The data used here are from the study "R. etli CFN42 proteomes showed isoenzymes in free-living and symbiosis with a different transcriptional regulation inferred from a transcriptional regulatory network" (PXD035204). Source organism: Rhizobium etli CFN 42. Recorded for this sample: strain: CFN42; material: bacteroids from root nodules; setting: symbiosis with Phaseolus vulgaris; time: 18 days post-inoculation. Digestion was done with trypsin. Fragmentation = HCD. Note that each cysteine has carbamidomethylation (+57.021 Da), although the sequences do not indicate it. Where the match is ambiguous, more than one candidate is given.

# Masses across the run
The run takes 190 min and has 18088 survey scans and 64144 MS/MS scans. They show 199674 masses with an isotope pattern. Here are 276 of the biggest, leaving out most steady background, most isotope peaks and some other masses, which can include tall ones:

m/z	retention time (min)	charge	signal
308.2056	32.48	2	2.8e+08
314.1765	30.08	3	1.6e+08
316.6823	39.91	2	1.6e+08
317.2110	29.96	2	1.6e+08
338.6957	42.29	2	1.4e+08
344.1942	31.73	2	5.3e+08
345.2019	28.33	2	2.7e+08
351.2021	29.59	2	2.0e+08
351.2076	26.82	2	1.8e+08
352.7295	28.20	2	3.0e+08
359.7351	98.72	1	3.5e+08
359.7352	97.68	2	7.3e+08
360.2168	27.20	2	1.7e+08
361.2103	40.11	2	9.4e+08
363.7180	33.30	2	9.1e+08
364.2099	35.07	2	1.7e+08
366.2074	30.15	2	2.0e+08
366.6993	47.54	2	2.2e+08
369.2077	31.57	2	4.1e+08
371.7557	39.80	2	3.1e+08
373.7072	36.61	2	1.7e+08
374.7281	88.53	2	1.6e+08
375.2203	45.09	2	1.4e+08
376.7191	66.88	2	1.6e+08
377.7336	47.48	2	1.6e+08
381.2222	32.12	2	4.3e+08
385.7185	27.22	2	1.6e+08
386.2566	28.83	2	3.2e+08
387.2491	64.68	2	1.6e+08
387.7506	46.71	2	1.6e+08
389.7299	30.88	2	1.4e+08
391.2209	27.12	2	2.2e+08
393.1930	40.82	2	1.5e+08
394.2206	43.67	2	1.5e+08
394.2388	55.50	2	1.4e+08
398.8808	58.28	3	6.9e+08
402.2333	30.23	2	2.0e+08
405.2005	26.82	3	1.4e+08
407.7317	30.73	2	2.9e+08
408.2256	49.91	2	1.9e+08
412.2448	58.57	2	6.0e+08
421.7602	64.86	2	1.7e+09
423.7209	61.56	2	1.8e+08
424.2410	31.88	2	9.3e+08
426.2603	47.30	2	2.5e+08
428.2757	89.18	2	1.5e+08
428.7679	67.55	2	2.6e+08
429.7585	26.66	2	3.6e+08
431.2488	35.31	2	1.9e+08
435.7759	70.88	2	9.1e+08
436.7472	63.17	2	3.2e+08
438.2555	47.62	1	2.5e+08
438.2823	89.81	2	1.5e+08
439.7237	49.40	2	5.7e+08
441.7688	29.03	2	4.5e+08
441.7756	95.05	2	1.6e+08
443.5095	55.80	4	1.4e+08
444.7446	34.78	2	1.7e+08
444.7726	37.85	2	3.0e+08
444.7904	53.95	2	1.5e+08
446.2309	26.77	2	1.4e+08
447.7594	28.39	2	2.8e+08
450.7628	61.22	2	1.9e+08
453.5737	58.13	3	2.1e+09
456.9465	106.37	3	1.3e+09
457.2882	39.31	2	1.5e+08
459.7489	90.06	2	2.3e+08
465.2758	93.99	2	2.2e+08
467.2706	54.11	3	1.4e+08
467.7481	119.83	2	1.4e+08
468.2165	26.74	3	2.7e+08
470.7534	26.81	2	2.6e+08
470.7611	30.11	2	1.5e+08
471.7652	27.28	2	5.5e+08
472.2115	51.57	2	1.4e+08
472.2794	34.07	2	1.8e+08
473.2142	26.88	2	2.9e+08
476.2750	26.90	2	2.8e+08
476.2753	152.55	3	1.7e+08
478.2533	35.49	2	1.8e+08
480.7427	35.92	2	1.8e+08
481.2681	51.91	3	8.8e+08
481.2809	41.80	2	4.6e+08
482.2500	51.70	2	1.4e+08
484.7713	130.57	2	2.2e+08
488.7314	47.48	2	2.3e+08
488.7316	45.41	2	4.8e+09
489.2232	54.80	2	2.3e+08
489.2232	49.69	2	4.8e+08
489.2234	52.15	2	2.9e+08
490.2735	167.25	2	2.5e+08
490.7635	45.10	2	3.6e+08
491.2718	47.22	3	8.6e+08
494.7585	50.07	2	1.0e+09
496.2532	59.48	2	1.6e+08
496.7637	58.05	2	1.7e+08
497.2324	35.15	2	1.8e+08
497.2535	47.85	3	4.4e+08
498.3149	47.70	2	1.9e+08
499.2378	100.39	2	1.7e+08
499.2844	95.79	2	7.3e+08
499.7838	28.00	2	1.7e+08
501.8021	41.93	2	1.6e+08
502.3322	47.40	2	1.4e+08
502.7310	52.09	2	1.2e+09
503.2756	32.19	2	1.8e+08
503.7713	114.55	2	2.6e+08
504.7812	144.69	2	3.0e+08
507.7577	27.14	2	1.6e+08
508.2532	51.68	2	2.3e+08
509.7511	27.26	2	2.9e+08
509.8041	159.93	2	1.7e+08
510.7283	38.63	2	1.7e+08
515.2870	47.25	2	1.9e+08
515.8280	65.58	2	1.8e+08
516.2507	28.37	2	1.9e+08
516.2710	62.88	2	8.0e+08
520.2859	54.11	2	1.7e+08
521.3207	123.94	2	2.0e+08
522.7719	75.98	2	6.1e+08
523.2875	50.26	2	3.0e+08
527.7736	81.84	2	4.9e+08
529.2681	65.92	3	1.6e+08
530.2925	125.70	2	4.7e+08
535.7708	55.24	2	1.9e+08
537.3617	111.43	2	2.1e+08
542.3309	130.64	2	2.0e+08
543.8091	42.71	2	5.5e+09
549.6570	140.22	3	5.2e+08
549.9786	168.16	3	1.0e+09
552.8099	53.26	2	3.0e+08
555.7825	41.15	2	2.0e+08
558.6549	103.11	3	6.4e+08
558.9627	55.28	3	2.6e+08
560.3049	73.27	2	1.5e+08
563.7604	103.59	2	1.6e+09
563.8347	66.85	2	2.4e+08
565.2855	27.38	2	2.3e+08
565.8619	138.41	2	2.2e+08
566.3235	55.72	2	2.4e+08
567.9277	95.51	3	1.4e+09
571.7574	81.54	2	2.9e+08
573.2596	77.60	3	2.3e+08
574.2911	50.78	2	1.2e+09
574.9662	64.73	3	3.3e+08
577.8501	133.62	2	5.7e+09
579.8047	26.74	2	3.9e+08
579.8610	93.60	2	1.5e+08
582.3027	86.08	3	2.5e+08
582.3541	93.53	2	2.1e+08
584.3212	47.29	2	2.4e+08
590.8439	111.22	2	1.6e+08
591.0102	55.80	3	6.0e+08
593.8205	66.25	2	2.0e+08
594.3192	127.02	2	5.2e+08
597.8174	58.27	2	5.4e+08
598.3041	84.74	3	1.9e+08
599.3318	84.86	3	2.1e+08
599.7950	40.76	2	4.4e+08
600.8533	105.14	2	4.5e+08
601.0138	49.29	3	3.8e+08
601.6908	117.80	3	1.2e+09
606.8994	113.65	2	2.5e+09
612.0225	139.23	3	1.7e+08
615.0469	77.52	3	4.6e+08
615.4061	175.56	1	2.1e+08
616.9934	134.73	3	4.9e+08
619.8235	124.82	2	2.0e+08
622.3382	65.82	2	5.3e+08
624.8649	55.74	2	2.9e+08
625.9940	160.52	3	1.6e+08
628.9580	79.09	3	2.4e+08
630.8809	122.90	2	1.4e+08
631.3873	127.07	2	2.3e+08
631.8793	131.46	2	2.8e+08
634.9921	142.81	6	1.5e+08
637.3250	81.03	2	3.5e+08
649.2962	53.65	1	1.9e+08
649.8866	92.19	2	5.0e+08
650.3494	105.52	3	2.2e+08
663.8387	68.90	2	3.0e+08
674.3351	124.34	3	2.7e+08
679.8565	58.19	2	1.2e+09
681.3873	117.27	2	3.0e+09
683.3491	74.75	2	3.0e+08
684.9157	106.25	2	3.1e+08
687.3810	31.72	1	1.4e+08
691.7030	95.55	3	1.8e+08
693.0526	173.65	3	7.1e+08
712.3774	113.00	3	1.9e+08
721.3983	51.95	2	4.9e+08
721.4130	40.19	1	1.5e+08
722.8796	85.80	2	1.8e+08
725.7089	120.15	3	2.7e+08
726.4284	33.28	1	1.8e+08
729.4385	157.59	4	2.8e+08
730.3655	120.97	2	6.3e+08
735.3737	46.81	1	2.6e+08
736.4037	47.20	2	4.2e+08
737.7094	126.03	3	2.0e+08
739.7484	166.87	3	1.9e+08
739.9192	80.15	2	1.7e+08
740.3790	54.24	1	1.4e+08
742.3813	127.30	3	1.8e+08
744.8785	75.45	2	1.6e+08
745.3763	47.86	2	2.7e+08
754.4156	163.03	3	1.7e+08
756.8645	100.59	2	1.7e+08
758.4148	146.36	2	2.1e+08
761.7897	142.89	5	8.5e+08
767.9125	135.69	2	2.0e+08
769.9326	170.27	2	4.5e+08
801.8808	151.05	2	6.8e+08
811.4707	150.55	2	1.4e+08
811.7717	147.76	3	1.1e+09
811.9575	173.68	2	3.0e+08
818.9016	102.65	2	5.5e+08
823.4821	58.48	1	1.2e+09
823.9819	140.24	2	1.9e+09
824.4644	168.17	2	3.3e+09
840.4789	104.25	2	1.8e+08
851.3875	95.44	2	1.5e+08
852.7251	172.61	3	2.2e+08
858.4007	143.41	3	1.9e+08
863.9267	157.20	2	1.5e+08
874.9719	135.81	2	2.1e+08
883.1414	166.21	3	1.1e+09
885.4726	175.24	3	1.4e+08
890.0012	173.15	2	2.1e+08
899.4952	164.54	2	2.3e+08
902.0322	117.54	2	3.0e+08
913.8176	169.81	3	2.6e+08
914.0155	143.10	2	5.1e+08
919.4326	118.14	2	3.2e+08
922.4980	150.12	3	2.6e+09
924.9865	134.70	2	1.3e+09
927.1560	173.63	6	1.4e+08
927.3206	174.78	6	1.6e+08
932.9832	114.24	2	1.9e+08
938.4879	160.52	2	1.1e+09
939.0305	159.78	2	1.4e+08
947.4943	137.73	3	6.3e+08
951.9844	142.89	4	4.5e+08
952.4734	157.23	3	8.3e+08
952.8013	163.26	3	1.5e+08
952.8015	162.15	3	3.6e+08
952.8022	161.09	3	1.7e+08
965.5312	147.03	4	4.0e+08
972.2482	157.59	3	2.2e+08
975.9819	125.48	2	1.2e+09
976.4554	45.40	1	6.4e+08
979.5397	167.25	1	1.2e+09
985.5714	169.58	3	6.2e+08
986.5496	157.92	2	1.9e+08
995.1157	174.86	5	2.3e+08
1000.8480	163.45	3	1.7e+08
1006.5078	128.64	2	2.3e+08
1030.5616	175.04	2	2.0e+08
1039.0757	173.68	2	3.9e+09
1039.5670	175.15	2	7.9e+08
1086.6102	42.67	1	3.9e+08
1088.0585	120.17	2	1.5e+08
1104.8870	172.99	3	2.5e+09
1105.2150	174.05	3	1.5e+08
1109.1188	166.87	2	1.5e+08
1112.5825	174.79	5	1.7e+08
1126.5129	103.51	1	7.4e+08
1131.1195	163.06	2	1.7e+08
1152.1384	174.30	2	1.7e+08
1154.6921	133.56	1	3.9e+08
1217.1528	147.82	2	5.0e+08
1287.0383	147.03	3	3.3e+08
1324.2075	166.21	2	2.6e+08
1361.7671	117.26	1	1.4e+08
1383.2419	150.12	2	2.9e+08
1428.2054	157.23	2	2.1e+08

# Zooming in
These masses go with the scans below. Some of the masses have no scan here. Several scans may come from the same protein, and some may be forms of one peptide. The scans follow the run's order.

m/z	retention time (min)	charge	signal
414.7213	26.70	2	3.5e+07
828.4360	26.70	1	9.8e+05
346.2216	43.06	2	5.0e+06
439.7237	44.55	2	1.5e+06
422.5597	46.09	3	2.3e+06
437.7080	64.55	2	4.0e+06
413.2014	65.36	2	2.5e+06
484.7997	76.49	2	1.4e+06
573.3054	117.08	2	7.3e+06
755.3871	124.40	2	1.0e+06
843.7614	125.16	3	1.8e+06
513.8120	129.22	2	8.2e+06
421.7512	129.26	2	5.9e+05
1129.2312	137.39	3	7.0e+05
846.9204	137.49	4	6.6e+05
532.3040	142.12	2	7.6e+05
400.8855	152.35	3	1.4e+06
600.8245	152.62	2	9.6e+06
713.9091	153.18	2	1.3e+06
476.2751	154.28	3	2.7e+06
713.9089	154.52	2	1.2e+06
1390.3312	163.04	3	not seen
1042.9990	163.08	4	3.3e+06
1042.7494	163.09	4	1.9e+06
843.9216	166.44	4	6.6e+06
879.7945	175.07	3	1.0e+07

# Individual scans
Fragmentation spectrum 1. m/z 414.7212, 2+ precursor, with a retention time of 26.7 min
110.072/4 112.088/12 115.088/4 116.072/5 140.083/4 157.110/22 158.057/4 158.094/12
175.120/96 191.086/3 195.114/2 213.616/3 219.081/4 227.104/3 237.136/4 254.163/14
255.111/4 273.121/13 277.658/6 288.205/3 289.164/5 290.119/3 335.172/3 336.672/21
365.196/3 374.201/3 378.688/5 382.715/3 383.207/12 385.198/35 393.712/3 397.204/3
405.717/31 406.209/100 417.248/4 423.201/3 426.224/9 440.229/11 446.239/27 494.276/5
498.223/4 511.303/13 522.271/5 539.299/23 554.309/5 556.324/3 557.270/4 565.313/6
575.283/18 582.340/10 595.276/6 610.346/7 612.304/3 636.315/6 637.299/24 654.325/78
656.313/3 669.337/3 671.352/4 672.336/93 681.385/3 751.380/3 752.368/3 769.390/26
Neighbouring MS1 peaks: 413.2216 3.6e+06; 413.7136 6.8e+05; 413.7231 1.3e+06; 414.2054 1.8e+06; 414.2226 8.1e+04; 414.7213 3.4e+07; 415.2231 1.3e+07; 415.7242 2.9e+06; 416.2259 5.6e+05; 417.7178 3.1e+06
Peak annotations: 112.088 imm. R-NH3, 157.110 y1-H2O, 158.094 y1-NH3, 175.120 y1, 227.104 internal PE, 237.136 b2-NH3, 254.163 b2, 273.121 y2-NH3, 336.672 y6++, 365.196 b3-H2O, 383.207 b3, 405.717 prec-H2O++, 406.209 prec-NH3++, 423.201 b4-NH3, 440.229 b4, 446.239 y4, 498.223 internal PEGVD, 511.303 a5, 522.271 b5-NH3, 539.299 b5, 557.270 y5-H2O, 575.283 y5, 636.315 b6-H2O, 637.299 b6-NH3, 654.325 b6, 672.336 y6
Candidate sequences:
#1 RPEGVDR	99%
Further peaks fit a co-eluting peptide: M[Oxidation]AALHGGR (2+, m/z 414.71): 219.081 b2, 289.164 y3, 290.119 b3, 426.224 y4, 610.346 y6, 681.385 y7

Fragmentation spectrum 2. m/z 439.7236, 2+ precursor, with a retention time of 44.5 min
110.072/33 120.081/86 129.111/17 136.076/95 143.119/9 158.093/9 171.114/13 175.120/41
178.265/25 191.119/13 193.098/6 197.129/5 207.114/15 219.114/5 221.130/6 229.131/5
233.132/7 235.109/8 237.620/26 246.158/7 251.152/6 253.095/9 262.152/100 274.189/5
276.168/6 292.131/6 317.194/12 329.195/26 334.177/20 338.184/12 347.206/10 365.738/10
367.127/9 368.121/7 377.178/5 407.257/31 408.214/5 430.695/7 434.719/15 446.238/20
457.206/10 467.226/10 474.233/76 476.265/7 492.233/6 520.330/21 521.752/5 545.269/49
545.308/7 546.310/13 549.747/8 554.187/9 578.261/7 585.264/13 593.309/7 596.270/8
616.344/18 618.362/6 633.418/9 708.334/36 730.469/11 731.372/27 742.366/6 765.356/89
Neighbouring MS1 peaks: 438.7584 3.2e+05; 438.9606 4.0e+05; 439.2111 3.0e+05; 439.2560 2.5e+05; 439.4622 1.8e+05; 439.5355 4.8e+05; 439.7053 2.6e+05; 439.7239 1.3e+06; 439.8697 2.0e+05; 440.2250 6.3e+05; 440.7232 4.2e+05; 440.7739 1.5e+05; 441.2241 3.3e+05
Peak annotations: 136.076 imm. Y, 143.119 a2, 158.093 y1-NH3, 171.114 b2, 175.120 y1, 207.114 internal YA-CO, 235.109 internal YA, 237.620 y4++, 262.152 y2, 292.131 internal GYA, 334.177 b3, 377.178 y3, 457.206 y4-NH3, 474.233 y4, 545.269 y5, 708.334 y6, 765.356 y7
Candidate sequences:
#1 LGYAPDSR	99%
Further peaks fit a co-eluting peptide: FADDHDAVEAAR (3+, m/z 439.54): 219.114 b2, 246.158 y2, 317.194 y3, 446.238 y4, 545.308 y5, 616.344 y6, 731.372 y7

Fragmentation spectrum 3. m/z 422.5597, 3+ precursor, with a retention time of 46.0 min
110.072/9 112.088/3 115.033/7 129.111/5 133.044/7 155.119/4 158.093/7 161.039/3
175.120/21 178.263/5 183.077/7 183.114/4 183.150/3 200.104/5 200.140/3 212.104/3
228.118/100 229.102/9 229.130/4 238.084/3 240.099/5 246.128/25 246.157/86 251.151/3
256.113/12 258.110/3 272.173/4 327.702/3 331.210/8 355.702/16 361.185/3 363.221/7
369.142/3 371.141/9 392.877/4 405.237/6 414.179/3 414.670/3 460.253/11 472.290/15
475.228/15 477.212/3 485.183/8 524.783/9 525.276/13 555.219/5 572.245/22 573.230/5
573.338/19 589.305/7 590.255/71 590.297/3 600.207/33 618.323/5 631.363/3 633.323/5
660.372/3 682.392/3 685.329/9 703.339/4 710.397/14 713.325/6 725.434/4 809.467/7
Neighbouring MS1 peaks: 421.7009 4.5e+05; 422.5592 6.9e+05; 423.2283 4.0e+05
Peak annotations: 110.072 imm. H, 112.088 imm. R-NH3, 158.093 y1-NH3, 175.120 y1, 183.077 b2-NH3, 200.104 b2, 331.210 y3, 355.702 y6++, 405.237 y7++, 460.253 y4, 524.783 y9-H2O++, 525.276 y9-NH3++, 573.338 y5, 589.305 y10-NH3++, 710.397 y6, 809.467 y7
Candidate sequences:
#1 AQQEVHLEGVR	99%

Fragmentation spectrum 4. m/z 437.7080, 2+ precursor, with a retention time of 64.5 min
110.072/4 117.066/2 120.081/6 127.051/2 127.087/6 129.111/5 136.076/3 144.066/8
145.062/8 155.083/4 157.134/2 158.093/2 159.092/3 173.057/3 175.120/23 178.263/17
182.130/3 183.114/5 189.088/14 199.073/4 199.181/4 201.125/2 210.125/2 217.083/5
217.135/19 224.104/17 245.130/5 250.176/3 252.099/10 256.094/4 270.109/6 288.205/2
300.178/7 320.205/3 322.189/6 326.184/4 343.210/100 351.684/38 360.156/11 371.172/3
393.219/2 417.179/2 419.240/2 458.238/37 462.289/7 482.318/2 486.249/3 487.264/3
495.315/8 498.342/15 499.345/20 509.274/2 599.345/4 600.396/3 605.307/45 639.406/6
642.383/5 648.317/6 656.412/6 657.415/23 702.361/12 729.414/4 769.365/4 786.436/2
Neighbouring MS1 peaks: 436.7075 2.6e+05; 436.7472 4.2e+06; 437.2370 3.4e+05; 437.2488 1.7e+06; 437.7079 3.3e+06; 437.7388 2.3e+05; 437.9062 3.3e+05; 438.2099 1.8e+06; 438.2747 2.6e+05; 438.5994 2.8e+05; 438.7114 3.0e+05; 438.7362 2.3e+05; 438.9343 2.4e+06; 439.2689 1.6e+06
Peak annotations: 120.081 imm. F, 127.087 internal GP-CO, 145.062 a2, 155.083 internal GP, 158.093 y1-NH3, 173.057 b2, 175.120 y1, 217.135 internal PF-CO, 245.130 internal PF, 252.099 b3-H2O, 270.109 b3, 326.184 y3-NH3, 343.210 y3, 351.684 y6++, 360.156 internal PFD, 417.179 b4, 458.238 y4, 605.307 y5, 702.361 y6
Candidate sequences:
#1 DGPFDPAR	99%

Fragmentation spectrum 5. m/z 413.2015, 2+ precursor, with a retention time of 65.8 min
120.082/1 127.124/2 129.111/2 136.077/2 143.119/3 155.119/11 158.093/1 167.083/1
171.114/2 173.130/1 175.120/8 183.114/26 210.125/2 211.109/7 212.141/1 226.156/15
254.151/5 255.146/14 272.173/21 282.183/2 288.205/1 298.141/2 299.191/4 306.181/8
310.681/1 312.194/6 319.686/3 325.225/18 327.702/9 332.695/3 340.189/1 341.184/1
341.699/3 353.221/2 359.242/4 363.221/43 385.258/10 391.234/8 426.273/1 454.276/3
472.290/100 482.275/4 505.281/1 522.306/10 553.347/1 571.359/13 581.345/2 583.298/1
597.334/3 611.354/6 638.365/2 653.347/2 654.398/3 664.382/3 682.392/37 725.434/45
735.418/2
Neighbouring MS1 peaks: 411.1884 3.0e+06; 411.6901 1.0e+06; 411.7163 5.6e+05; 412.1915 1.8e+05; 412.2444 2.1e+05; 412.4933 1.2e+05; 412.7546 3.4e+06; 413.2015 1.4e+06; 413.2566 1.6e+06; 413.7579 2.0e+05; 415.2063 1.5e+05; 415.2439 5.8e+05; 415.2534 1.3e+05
Peak annotations: 136.077 imm. Y, 158.093 y1-NH3, 175.120 y1, 288.205 y2, 359.242 y3, 505.281 y4-NH3, 522.306 y4, 653.347 y5
Candidate sequences:
#1 DGMYAIR	90%

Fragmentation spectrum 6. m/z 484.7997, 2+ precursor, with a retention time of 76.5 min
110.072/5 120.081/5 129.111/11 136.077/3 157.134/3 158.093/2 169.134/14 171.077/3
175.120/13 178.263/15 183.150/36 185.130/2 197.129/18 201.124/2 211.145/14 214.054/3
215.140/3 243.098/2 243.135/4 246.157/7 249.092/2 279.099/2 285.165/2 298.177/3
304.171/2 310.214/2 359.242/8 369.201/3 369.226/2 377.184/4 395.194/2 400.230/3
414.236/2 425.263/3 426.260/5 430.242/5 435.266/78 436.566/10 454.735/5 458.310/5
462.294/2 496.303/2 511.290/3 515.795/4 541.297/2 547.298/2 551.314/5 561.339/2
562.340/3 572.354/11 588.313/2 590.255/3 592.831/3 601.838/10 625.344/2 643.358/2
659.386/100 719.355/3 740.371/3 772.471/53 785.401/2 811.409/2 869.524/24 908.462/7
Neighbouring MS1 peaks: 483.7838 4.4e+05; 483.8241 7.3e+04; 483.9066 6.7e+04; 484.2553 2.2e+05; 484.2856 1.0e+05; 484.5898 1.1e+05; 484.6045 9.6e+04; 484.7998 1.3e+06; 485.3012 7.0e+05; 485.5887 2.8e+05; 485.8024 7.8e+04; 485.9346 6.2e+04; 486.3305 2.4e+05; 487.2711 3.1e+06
Peak annotations: 157.134 internal IA-CO, 158.093 y1-NH3, 169.134 a2, 175.120 y1, 183.150 internal PI-CO, 185.130 internal IA, 197.129 b2, 201.124 internal IS, 211.145 internal PI, 246.157 y2, 298.177 internal PIS, 310.214 b3, 359.242 y3, 414.236 internal ISNV, 426.260 y8-H2O++, 435.266 y8++, 458.310 y4, 511.290 b5, 572.354 y5, 659.386 y6, 772.471 y7, 869.524 y8
Candidate sequences:
#1 VPISNVIAR	99%

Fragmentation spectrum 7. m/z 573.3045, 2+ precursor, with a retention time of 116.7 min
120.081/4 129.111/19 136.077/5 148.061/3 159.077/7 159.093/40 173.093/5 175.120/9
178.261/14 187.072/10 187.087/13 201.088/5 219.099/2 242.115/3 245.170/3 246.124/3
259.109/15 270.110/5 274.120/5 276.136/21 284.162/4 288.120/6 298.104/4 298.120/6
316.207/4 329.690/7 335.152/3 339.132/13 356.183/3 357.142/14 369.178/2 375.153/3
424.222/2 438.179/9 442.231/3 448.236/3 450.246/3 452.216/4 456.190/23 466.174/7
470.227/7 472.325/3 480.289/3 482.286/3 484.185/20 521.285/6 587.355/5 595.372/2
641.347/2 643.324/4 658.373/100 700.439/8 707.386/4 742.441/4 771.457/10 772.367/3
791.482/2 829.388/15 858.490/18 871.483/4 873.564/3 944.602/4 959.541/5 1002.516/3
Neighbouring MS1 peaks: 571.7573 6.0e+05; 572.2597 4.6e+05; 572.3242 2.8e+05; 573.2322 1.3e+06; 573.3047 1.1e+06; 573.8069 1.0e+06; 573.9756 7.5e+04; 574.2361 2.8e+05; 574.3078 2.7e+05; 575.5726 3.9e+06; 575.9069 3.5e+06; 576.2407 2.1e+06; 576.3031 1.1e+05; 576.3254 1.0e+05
Peak annotations: 159.077 a2, 175.120 y1, 187.072 b2, 270.110 b3-H2O, 288.120 b3, 329.690 y5++, 335.152 y2, 357.142 b4-H2O, 375.153 b4, 448.236 y3, 470.227 b5-H2O, 641.347 y5-NH3, 658.373 y5, 771.457 y6, 858.490 y7, 959.541 y8
Candidate sequences:
#1 DATSLPLICR	99%

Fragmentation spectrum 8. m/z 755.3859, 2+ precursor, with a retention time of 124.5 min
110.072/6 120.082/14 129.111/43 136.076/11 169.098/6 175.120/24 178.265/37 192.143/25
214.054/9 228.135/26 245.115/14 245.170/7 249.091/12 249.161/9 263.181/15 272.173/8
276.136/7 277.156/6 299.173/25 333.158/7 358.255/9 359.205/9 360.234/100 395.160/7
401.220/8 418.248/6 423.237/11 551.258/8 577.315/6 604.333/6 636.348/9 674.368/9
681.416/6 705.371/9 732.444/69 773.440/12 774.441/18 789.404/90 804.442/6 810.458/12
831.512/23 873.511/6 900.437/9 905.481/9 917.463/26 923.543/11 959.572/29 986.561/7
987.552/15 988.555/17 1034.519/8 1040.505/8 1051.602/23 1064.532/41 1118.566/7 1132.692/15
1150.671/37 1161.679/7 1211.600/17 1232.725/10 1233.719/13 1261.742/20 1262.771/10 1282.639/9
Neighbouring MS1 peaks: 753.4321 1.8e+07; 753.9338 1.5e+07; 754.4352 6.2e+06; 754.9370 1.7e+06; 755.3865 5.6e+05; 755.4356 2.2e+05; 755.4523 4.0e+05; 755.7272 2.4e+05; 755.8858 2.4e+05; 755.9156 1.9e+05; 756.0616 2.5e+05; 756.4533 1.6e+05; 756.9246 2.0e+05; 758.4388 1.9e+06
Peak annotations: 120.082 imm. F, 175.120 y1, 228.135 b2, 299.173 b3, 333.158 internal NAF, 789.404 y6, 900.437 y7-NH3, 917.463 y7, 1064.532 y8, 1211.600 y9, 1282.639 y10
Candidate sequences:
#1 LNAFFQPQFQNR	99%

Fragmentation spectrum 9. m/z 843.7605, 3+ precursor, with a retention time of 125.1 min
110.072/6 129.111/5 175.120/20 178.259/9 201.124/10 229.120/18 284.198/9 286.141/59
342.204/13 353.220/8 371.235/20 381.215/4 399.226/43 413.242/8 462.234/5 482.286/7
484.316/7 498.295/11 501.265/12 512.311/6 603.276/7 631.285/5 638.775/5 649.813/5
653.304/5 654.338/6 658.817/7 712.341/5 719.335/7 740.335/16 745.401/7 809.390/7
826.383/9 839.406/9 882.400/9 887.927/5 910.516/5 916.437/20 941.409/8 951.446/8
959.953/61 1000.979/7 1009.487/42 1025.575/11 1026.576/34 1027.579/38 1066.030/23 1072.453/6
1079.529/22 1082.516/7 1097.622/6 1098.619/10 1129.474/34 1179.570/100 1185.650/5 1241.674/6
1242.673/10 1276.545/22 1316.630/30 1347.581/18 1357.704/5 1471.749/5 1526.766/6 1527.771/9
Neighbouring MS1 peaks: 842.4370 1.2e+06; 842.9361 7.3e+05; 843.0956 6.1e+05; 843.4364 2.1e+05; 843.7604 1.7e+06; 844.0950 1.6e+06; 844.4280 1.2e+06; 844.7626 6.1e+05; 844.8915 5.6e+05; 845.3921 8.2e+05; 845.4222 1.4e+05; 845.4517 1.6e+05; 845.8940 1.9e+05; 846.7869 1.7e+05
Peak annotations: 110.072 imm. H, 175.120 y1, 201.124 a2, 229.120 b2, 284.198 internal GLL, 286.141 b3, 381.215 b4-H2O, 399.226 b4, 462.234 y4, 484.316 a5, 512.311 b5, 649.813 y12-H2O++, 658.817 y12++, 719.335 y7, 882.400 y8, 887.927 y17++, 916.437 y18++, 951.446 y19-NH3++, 959.953 y19++, 1000.979 y20-NH3++, 1009.487 y20++, 1066.030 y21++, 1082.516 y10, 1179.570 y11, 1316.630 y12
Candidate sequences:
#1 IDGLLVSGSASNVHPSLYGAEATDR	99%

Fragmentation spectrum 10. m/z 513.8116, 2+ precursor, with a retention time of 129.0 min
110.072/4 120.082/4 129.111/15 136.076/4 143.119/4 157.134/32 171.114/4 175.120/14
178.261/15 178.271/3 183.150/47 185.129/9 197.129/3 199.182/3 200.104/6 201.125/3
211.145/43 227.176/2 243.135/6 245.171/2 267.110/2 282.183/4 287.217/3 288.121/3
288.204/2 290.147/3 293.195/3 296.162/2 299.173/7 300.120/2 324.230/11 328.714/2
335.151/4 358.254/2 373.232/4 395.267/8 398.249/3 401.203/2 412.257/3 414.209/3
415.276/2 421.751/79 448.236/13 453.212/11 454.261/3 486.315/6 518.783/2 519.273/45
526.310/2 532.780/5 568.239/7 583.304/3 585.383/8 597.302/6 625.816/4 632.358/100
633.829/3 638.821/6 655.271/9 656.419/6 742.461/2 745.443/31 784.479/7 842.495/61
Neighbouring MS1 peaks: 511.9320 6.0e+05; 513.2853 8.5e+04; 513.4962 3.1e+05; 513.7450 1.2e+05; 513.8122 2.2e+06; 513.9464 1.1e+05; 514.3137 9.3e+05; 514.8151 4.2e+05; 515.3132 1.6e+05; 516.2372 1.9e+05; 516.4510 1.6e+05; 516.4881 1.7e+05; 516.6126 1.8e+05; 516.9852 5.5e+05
Peak annotations: 157.134 a2, 175.120 y1, 183.150 internal IP-CO, 185.129 b2, 199.182 internal LL-CO, 211.145 internal IP, 227.176 internal LL, 282.183 b3, 324.230 internal IPL, 335.151 y2, 395.267 b4, 421.751 y7++, 448.236 y3, 519.273 y4, 632.358 y5, 745.443 y6, 842.495 y7
Candidate sequences:
#1 AIPLLAICR	99%

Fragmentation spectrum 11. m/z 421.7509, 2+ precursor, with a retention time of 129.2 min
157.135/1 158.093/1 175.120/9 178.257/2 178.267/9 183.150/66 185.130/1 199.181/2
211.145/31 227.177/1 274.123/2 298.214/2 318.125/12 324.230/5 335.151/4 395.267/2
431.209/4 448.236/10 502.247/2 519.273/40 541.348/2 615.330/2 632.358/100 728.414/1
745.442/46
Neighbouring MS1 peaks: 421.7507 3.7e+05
Relative to scan 10, this peptide measures about 184.12 Da lighter. The peaks in common include scan 10's y1, y2, y3, y4, y5 and y6. Shifted by that mass: scan 10's b4 to 211.145 (b2 here).
Peak annotations: 157.135 internal LA-CO, 158.093 y1-NH3, 175.120 y1, 183.150 a2, 185.130 internal LA, 199.181 internal LL-CO, 211.145 b2, 227.177 internal LL, 274.123 internal IC, 298.214 internal LLA, 318.125 y2-NH3, 324.230 b3, 335.151 y2, 395.267 b4, 431.209 y3-NH3, 448.236 y3, 502.247 y4-NH3, 519.273 y4, 615.330 y5-NH3, 632.358 y5, 728.414 y6-NH3, 745.442 y6
Candidate sequences:
#1 PLLAICR	99%

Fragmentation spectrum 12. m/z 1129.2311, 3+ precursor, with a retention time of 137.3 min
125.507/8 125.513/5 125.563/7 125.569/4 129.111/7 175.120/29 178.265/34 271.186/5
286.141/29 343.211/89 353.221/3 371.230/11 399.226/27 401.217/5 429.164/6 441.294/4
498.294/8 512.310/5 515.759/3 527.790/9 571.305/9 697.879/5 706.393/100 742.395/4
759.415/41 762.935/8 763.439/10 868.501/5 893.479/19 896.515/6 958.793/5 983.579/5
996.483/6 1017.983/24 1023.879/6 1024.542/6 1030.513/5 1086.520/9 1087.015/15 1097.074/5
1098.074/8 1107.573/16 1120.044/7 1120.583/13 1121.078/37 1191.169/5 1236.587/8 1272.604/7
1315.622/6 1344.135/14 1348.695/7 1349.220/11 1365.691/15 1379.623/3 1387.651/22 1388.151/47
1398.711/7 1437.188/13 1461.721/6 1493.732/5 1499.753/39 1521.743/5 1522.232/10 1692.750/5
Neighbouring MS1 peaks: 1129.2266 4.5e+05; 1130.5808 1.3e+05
Peak annotations: 175.120 y1, 286.141 b3, 343.211 y3, 371.230 a4, 399.226 b4, 512.310 b5, 515.759 y9++, 1017.983 y19++, 1030.513 y9, 1086.520 y20++, 1087.015 y20++ isotope, 1236.587 y23++, 1315.622 y25++, 1344.135 y26++, 1387.651 y27++, 1388.151 y27++ isotope, 1437.188 y28++, 1493.732 y29++, 1521.743 b30++, 1522.232 b30++ isotope
Candidate sequences:
#1 IDGLLVSGSASNVHPSLYGAEATDRDGPFDPAR isolated at M+1	90%

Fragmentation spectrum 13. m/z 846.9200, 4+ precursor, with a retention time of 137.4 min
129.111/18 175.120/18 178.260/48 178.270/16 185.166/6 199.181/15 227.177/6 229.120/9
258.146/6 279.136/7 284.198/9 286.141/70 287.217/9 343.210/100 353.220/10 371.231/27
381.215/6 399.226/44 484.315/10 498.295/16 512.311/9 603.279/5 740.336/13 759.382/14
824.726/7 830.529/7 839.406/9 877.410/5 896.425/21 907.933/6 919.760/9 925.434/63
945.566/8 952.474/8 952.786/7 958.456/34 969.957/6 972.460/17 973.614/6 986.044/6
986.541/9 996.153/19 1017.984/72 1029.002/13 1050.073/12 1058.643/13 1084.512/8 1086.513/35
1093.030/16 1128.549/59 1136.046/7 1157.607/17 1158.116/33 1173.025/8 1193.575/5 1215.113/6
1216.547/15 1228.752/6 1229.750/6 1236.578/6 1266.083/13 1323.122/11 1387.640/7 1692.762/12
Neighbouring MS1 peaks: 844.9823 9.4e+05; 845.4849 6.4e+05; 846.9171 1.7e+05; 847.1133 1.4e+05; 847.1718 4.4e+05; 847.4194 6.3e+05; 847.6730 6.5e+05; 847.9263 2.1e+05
Against scan 9, this peptide measures about 855.39 Da heavier. The peaks in common include scan 9's b2, b3, b4, b5 and y1. Shifted by that mass, divided by the ion's charge: that scan's y12++ to 1086.513 (y20++ here), y19++ to 1387.640 (y27++ here).
Peak annotations: 175.120 y1, 199.181 internal LL-CO, 227.177 internal LL, 229.120 b2, 258.146 a3, 284.198 internal GLL, 286.141 b3, 343.210 y3, 371.231 a4, 381.215 b4-H2O, 399.226 b4, 484.315 a5, 512.311 b5, 759.382 y7, 824.726 y23+++, 877.410 y25+++, 896.425 y26+++, 925.434 y27+++, 958.456 y28+++, 996.153 y29+++, 1017.984 y19++, 1086.513 y20++, 1136.046 y21++, 1236.578 y23++, 1387.640 y27++
Candidate sequences:
#1 IDGLLVSGSASNVHPSLYGAEATDRDGPFDPAR	90%

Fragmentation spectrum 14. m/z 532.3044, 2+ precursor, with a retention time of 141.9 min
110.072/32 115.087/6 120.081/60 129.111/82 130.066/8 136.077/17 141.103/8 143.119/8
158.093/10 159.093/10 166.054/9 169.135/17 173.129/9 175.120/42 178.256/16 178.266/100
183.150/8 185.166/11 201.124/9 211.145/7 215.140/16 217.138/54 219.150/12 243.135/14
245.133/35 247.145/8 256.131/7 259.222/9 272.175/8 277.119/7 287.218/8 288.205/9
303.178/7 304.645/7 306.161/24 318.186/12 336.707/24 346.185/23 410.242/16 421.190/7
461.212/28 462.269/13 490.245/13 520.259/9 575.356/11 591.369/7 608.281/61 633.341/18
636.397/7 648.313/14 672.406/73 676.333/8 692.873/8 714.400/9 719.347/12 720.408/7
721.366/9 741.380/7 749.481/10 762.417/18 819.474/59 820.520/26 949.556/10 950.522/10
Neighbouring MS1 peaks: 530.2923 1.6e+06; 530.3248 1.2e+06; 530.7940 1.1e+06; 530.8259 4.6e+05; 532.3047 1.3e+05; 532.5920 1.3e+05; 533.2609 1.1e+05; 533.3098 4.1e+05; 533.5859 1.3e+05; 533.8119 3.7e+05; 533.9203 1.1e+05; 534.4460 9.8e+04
Peak annotations: 120.081 imm. F, 158.093 y1-NH3, 175.120 y1, 217.138 a2, 245.133 b2, 336.707 y6++, 410.242 y7++, 462.269 y4, 575.356 y5, 672.406 y6, 819.474 y7, 950.522 y8
Candidate sequences:
#1 IMFPILSSR	99%

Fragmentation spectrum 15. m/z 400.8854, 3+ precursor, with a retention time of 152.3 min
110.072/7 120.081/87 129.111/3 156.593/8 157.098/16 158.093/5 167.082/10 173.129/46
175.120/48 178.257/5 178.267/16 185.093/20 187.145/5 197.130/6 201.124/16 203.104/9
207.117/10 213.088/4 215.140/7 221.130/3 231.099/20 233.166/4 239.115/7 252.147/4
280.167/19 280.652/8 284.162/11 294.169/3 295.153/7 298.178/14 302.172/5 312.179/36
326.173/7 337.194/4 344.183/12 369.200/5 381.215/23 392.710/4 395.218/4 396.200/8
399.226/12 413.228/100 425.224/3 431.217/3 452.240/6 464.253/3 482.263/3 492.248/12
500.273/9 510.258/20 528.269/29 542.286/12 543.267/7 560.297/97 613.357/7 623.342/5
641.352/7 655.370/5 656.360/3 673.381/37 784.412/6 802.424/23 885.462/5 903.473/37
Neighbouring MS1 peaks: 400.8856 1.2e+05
Peak annotations: 110.072 imm. H, 120.081 imm. F, 156.593 y2++, 157.098 a2, 158.093 y1-NH3, 167.082 b2-H2O, 173.129 internal SL-CO, 175.120 y1, 185.093 b2, 187.145 internal LT-CO, 197.130 internal LT-H2O, 201.124 internal SL, 203.104 internal TE-CO, 207.117 y3++, 213.088 internal TE-H2O, 215.140 internal LT, 231.099 internal TE, 239.115 internal TH, 280.167 b3-H2O, 280.652 y4++, 284.162 internal SLT-H2O, 294.169 y2-H2O, 295.153 y2-NH3, 298.178 b3, 302.172 internal SLT, 312.179 y2, 326.173 internal LTE-H2O, 337.194 y5++, 344.183 internal LTE, 381.215 b4-H2O, 392.710 y6-H2O++, 395.218 y3-H2O, 396.200 y3-NH3, 399.226 b4, 413.228 y3, 431.217 internal SLTE, 452.240 y7++, 500.273 y8-NH3++, 510.258 b5-H2O, 528.269 b5, 542.286 y4-H2O, 543.267 y4-NH3, 560.297 y4, 613.357 a6, 623.342 b6-H2O, 641.352 b6, 655.370 y5-H2O, 656.360 y5-NH3, 673.381 y5, 784.412 y6-H2O, 802.424 y6, 885.462 y7-H2O, 903.473 y7
Candidate sequences:
#1 PSLTELFTHR	99%

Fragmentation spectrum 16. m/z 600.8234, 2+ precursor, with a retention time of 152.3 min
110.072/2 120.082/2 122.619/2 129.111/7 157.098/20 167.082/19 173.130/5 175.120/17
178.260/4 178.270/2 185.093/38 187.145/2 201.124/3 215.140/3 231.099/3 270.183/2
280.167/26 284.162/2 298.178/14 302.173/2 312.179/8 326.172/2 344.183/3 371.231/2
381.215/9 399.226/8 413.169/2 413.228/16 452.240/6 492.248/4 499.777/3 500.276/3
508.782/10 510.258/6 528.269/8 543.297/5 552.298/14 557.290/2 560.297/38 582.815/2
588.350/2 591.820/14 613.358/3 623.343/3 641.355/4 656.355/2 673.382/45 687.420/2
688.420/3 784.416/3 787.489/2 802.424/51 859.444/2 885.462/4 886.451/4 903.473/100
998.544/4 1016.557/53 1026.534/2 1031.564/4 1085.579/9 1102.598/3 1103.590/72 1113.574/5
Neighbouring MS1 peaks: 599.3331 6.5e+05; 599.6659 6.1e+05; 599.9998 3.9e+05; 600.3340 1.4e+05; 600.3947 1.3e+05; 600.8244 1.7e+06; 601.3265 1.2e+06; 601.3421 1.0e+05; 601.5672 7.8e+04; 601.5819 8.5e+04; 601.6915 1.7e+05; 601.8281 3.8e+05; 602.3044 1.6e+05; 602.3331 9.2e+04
Same neutral mass as scan 15, in a different charge state and at about the same time. Shared peaks include that scan's y1, y2, y3, y4, y5, y6, y7 and y7++.
Peak annotations: 110.072 imm. H, 120.082 imm. F, 157.098 a2, 167.082 b2-H2O, 173.130 internal SL-CO, 175.120 y1, 185.093 b2, 187.145 internal LT-CO, 201.124 internal SL, 215.140 internal LT, 231.099 internal TE, 270.183 a3, 280.167 b3-H2O, 284.162 internal SLT-H2O, 298.178 b3, 302.173 internal SLT, 312.179 y2, 326.172 internal LTE-H2O, 344.183 internal LTE, 371.231 a4, 381.215 b4-H2O, 399.226 b4, 413.228 y3, 452.240 y7++, 499.777 y8-H2O++, 500.276 a5, 508.782 y8++, 510.258 b5-H2O, 528.269 b5, 543.297 y9-H2O++, 552.298 y9++, 560.297 y4, 591.820 prec-H2O++, 613.358 a6, 623.343 b6-H2O, 641.355 b6, 656.355 y5-NH3, 673.382 y5, 784.416 y6-H2O, 802.424 y6, 885.462 y7-H2O, 886.451 y7-NH3, 903.473 y7, 998.544 y8-H2O, 1016.557 y8, 1026.534 b9, 1085.579 y9-H2O, 1103.590 y9
Candidate sequences:
#1 PSLTELFTHR	99%

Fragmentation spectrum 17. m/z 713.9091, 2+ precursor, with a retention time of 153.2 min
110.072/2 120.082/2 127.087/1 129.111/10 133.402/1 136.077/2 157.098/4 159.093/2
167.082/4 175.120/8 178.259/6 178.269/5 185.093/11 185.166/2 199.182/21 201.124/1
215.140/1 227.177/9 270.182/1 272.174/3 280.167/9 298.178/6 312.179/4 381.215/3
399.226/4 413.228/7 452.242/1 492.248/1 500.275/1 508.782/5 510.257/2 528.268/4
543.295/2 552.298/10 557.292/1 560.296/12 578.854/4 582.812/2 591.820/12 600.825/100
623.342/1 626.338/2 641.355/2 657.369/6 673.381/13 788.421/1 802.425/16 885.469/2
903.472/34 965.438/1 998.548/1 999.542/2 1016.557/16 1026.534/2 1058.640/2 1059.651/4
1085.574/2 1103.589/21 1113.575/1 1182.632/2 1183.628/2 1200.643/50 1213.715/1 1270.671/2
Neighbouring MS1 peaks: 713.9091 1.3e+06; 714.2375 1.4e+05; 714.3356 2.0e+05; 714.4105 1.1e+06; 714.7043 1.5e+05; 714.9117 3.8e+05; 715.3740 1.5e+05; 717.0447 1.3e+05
Compared with scan 15, this peptide measures about 226.17 Da heavier. Shared peaks include scan 15's y1, y2, y3, y4, y5, y6, y7 and y7++.
Peak annotations: 110.072 imm. H, 120.082 imm. F, 157.098 internal PS-CO, 167.082 internal PS-H2O, 175.120 y1, 185.093 internal PS, 199.182 a2, 201.124 internal SL, 215.140 internal LT, 227.177 b2, 280.167 internal LPS-H2O, 298.178 internal LPS, 312.179 y2, 399.226 internal PSLT, 413.228 y3, 452.242 y7++, 508.782 y8++, 528.268 internal PSLTE, 543.295 y9-H2O++, 552.298 y9++, 560.296 y4, 591.820 y10-H2O++, 600.825 y10++, 641.355 internal PSLTEL, 657.369 y11++, 673.381 y5, 802.425 y6, 885.469 y7-H2O, 903.472 y7, 998.548 y8-H2O, 1016.557 y8, 1085.574 y9-H2O, 1103.589 y9, 1182.632 y10-H2O, 1183.628 y10-H2O isotope, 1200.643 y10
Candidate sequences:
#1 LLPSLTELFTHR	99%

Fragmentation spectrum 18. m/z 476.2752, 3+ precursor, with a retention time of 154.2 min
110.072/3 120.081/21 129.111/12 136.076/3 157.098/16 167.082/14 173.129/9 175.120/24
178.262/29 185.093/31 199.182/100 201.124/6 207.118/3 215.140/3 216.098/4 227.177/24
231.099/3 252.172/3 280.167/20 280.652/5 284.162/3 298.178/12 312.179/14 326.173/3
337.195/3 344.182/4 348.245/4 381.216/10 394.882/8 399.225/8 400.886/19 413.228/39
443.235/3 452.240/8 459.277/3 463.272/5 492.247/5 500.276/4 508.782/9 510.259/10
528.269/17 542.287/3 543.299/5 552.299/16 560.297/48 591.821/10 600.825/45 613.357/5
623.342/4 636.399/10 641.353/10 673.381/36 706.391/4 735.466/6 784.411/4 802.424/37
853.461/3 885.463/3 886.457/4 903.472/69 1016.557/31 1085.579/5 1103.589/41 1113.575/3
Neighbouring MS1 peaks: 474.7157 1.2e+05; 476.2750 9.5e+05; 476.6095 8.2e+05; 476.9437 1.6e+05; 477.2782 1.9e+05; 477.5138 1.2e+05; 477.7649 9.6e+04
Same neutral mass as scan 17, in a different charge state. The peaks in common include scan 17's y6, y7, y7++, y8, y8++, y9, y9++ and y10++.
Peak annotations: 110.072 imm. H, 120.081 imm. F, 157.098 internal PS-CO, 167.082 internal PS-H2O, 173.129 internal SL-CO, 175.120 y1, 185.093 internal PS, 199.182 a2, 201.124 internal SL, 207.118 y3++, 215.140 internal LT, 227.177 b2, 231.099 internal TE, 280.167 internal LPS-H2O, 280.652 y4++, 298.178 internal LPS, 312.179 y2, 326.173 internal LTE-H2O, 337.195 y5++, 344.182 internal LTE, 399.225 internal PSLT, 400.886 y10+++, 413.228 y3, 443.235 y7-H2O++, 452.240 y7++, 508.782 y8++, 528.269 internal PSLTE, 542.287 y4-H2O, 552.299 y9++, 560.297 y4, 591.821 y10-H2O++, 600.825 y10++, 641.353 internal PSLTEL, 673.381 y5, 784.411 y6-H2O, 802.424 y6, 885.463 y7-H2O, 903.472 y7, 1016.557 y8, 1085.579 y9-H2O, 1103.589 y9
Candidate sequences:
#1 LLPSLTELFTHR	99%

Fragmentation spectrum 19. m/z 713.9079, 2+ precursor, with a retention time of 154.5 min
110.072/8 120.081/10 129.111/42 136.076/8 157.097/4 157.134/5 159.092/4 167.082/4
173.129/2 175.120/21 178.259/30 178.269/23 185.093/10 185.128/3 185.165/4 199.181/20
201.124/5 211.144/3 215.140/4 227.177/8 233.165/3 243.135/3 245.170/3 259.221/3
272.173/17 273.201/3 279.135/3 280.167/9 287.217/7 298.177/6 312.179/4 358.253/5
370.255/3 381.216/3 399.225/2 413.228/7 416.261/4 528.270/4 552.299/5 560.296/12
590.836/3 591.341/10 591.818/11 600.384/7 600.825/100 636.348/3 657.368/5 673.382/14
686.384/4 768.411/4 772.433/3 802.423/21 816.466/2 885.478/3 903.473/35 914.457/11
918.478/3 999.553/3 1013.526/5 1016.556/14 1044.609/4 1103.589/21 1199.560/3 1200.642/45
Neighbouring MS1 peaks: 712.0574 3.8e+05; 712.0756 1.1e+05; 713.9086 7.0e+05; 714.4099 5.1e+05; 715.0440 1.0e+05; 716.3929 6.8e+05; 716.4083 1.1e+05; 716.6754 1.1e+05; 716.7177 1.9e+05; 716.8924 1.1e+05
Same precursor as scan 17. Shared peaks include scan 17's y6, y7, y8, y9, y9++, y10, y10++ and y11++.
Peak annotations: 110.072 imm. H, 120.081 imm. F, 157.097 internal PS-CO, 167.082 internal PS-H2O, 173.129 internal SL-CO, 175.120 y1, 185.093 internal PS, 199.181 a2, 201.124 internal SL, 211.144 internal LP, 215.140 internal LT, 227.177 b2, 243.135 internal EL, 280.167 internal LPS-H2O, 298.177 internal LPS, 312.179 y2, 399.225 internal PSLT, 413.228 y3, 528.270 internal PSLTE, 552.299 y9++, 560.296 y4, 591.818 y10-H2O++, 600.825 y10++, 657.368 y11++, 673.382 y5, 802.423 y6, 903.473 y7, 1016.556 y8, 1103.589 y9, 1200.642 y10
Candidate sequences:
#1 LLPSLTELFTHR	99%

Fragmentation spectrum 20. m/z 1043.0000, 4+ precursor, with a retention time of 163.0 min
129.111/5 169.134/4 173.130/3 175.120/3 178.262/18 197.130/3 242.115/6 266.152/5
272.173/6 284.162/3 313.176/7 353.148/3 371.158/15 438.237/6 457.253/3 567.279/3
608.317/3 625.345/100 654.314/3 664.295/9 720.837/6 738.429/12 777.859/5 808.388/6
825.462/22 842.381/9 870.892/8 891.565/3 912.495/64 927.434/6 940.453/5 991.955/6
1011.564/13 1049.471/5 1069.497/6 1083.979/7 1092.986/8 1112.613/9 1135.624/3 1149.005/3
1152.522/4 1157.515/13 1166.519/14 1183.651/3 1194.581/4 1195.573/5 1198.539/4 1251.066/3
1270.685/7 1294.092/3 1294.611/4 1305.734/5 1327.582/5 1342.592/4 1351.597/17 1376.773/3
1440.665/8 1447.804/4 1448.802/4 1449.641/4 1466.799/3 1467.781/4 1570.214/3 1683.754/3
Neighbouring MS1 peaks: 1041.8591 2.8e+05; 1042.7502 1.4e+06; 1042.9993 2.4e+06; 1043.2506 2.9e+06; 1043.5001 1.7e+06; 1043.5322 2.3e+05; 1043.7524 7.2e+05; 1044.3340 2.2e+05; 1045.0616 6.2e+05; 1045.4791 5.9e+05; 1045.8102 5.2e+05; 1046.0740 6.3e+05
Peak annotations: 169.134 internal PV-CO, 175.120 y1, 197.130 internal PV, 266.152 internal PVS-H2O, 272.173 y2, 284.162 internal PVS, 313.176 y6++, 371.158 internal PASD, 457.253 y4, 567.279 internal PASDPV, 608.317 y6-NH3, 625.345 y6, 664.295 b11++, 720.837 b12++, 738.429 y7, 777.859 b13++, 825.462 y8, 842.381 b14++, 870.892 b15++, 912.495 y9, 927.434 b16++, 940.453 b8, 991.955 b17++, 1011.564 y10, 1049.471 b18++, 1069.497 b9, 1083.979 b19-H2O++, 1092.986 b19++, 1112.613 y11, 1157.515 b20-H2O++, 1166.519 b20++, 1183.651 y12, 1198.539 b10, 1270.685 y13, 1294.092 b23++, 1327.582 b11, 1342.592 b24-H2O++, 1351.597 b24++, 1440.665 b12, 1448.802 y15-H2O, 1466.799 y15, 1570.214 b29-H2O++, 1683.754 b14
Candidate sequences:
#1 STHDRETLEEELNEGLEDSFPASDPVSATVSSIPANAPR isolated at M+1	99%

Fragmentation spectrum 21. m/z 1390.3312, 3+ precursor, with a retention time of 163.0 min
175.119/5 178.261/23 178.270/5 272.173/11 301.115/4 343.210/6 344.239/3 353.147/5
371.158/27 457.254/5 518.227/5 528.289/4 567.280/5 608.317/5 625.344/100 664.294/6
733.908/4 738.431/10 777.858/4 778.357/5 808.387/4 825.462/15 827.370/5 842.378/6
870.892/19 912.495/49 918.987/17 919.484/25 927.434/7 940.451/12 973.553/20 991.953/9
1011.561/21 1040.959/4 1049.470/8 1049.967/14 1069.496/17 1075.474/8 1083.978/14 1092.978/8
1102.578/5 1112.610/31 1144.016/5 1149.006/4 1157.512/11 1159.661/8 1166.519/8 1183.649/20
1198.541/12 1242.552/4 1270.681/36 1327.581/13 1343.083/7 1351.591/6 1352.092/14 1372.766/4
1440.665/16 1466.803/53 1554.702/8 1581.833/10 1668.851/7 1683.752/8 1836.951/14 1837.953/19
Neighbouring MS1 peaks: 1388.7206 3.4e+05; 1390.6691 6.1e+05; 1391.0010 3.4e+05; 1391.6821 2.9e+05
Peak annotations: 175.119 y1, 272.173 y2, 301.115 internal NEG, 343.210 y3, 371.158 internal PASD, 457.254 y4, 528.289 y5, 567.280 internal PASDPV, 608.317 y6-NH3, 625.344 y6, 664.294 b11++, 733.908 y15++, 738.431 y7, 777.858 b13++, 778.357 b13++ isotope, 825.462 y8, 827.370 b7, 842.378 b14++, 870.892 b15++, 912.495 y9, 918.987 y19++, 919.484 y19++ isotope, 927.434 b16++, 940.451 b8, 991.953 b17++, 1011.561 y10, 1040.959 b18-NH3++, 1049.470 b18++, 1049.967 b18++ isotope, 1069.496 b9, 1083.978 b19-H2O++, 1092.978 b19++, 1112.610 y11, 1157.512 b20-H2O++, 1166.519 b20++, 1183.649 y12, 1198.541 b10, 1270.681 y13, 1327.581 b11, 1343.083 b24-NH3++, 1351.591 b24++, 1352.092 b24++ isotope, 1440.665 b12, 1466.803 y15, 1554.702 b13, 1581.833 y16, 1668.851 y17, 1683.752 b14, 1836.951 y19, 1837.953 y19 isotope
Candidate sequences:
#1 STHDRETLEEELNEGLEDSFPASDPVSATVSSIPANAPR isolated at M+1	99%

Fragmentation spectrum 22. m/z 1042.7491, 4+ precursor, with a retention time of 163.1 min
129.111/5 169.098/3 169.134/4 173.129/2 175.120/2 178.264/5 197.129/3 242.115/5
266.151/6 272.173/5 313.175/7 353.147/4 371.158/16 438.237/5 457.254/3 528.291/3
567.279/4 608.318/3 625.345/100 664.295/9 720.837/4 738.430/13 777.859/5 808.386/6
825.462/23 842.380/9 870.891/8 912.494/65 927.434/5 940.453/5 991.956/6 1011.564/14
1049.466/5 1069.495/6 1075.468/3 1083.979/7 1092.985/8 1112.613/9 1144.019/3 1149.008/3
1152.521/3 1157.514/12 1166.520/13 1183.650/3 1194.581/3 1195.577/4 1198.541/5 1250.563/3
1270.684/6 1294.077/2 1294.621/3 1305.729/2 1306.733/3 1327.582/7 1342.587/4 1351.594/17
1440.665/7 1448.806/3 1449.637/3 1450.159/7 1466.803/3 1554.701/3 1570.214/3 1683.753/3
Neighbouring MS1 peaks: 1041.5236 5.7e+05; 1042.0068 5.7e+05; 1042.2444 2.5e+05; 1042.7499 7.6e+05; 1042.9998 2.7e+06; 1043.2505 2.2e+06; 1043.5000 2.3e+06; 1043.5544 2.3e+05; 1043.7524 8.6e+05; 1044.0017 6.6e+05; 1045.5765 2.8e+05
Peak annotations: 169.098 internal PA, 169.134 internal PV-CO, 175.120 y1, 197.129 internal PV, 272.173 y2, 313.175 y6++, 371.158 internal PASD, 457.254 y4, 528.291 y5, 567.279 internal PASDPV, 608.318 y6-NH3, 625.345 y6, 664.295 b11++, 720.837 b12++, 738.430 y7, 777.859 b13++, 825.462 y8, 842.380 b14++, 870.891 b15++, 912.494 y9, 927.434 b16++, 940.453 b8, 991.956 b17++, 1011.564 y10, 1049.466 b18++, 1069.495 b9, 1083.979 b19-H2O++, 1092.985 b19++, 1112.613 y11, 1157.514 b20-H2O++, 1166.520 b20++, 1183.650 y12, 1198.541 b10, 1250.563 b22++, 1270.684 y13, 1294.077 b23++, 1327.582 b11, 1342.587 b24-H2O++, 1351.594 b24++, 1440.665 b12, 1466.803 y15, 1554.701 b13, 1570.214 b29-H2O++, 1683.753 b14
Candidate sequences:
#1 STHDRETLEEELNEGLEDSFPASDPVSATVSSIPANAPR	99%

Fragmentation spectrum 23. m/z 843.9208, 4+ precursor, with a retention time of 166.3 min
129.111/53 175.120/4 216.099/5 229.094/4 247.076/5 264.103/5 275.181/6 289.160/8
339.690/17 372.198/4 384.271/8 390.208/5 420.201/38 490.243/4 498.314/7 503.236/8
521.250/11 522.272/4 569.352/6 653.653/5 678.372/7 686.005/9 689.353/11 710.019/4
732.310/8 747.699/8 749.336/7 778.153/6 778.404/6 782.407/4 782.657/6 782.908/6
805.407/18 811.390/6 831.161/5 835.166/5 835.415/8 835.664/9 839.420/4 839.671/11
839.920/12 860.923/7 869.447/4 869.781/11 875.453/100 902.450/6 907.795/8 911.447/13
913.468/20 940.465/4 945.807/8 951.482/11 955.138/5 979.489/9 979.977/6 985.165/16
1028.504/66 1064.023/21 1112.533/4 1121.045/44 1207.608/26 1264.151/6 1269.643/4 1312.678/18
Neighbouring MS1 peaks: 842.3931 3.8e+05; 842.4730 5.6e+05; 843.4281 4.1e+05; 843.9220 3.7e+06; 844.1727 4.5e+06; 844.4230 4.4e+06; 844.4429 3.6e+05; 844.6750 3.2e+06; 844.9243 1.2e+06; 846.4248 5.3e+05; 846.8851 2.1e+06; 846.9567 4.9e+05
Peak annotations: none made
Candidate sequences: none found

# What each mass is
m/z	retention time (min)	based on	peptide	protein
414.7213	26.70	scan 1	RPEGVDR	gamma-glutamyl-gamma-aminobutyrate hydrolase (Q2K461)
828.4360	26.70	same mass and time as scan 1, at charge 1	RPEGVDR	gamma-glutamyl-gamma-aminobutyrate hydrolase (Q2K461)
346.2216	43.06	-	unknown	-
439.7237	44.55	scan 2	LGYAPDSR	dnaG
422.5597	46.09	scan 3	AQQEVHLEGVR	dnaG
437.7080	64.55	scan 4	DGPFDPAR	gamma-glutamyl-gamma-aminobutyrate hydrolase (Q2K461)
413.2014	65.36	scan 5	DGMYAIR	gamma-glutamyl-gamma-aminobutyrate hydrolase (Q2K461)
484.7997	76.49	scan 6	VPISNVIAR	dnaG
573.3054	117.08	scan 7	DATSLPLICR	gamma-glutamyl-gamma-aminobutyrate hydrolase (Q2K461)
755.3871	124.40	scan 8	LNAFFQPQFQNR	dnaG
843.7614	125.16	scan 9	IDGLLVSGSASNVHPSLYGAEATDR	gamma-glutamyl-gamma-aminobutyrate hydrolase (Q2K461)
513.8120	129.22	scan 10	AIPLLAICR	gamma-glutamyl-gamma-aminobutyrate hydrolase (Q2K461)
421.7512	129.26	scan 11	PLLAICR	gamma-glutamyl-gamma-aminobutyrate hydrolase (Q2K461)
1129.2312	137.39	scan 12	IDGLLVSGSASNVHPSLYGAEATDRDGPFDPAR isolated at M+1	gamma-glutamyl-gamma-aminobutyrate hydrolase (Q2K461)
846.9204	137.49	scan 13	IDGLLVSGSASNVHPSLYGAEATDRDGPFDPAR	gamma-glutamyl-gamma-aminobutyrate hydrolase (Q2K461)
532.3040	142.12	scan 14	IMFPILSSR	dnaG
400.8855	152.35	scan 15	PSLTELFTHR	Electron transfer flavoprotein alpha subunit protein (Q8KIN9)
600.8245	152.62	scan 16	PSLTELFTHR	Electron transfer flavoprotein alpha subunit protein (Q8KIN9)
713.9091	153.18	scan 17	LLPSLTELFTHR	Electron transfer flavoprotein alpha subunit protein (Q8KIN9)
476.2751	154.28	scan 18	LLPSLTELFTHR	Electron transfer flavoprotein alpha subunit protein (Q8KIN9)
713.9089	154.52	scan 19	LLPSLTELFTHR	Electron transfer flavoprotein alpha subunit protein (Q8KIN9)
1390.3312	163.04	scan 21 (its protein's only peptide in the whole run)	STHDRETLEEELNEGLEDSFPASDPVSATVSSIPANAPR isolated at M+1	Hypothetical conserved protein (Q2K8C0) (rests on one peptide)
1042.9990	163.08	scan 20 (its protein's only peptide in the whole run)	STHDRETLEEELNEGLEDSFPASDPVSATVSSIPANAPR isolated at M+1	Hypothetical conserved protein (Q2K8C0) (rests on one peptide)
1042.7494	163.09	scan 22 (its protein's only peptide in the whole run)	STHDRETLEEELNEGLEDSFPASDPVSATVSSIPANAPR	Hypothetical conserved protein (Q2K8C0) (rests on one peptide)
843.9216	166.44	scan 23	unknown	-
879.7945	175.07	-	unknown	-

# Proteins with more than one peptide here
- Scans 1, 4, 5, 7, 9, 10, 11, 12 and 13: 8 peptides of gamma-glutamyl-gamma-aminobutyrate hydrolase (RHE_CH03620, Q2K461). These scans cover residues 148-190, 195-203 and 231-244 of its 349 residues.
- Scans 2, 3, 6, 8 and 14: 5 peptides of DNA primase (dnaG, Q2K615). These scans cover residues 15-23, 159-166, 205-213, 431-442 and 631-641 of its 665 residues.
- Scans 15, 16, 17, 18 and 19: 2 peptides of Electron transfer flavoprotein alpha subunit protein (RHE_PD00225, Q8KIN9). These scans cover residues 347-358 of its 369 residues.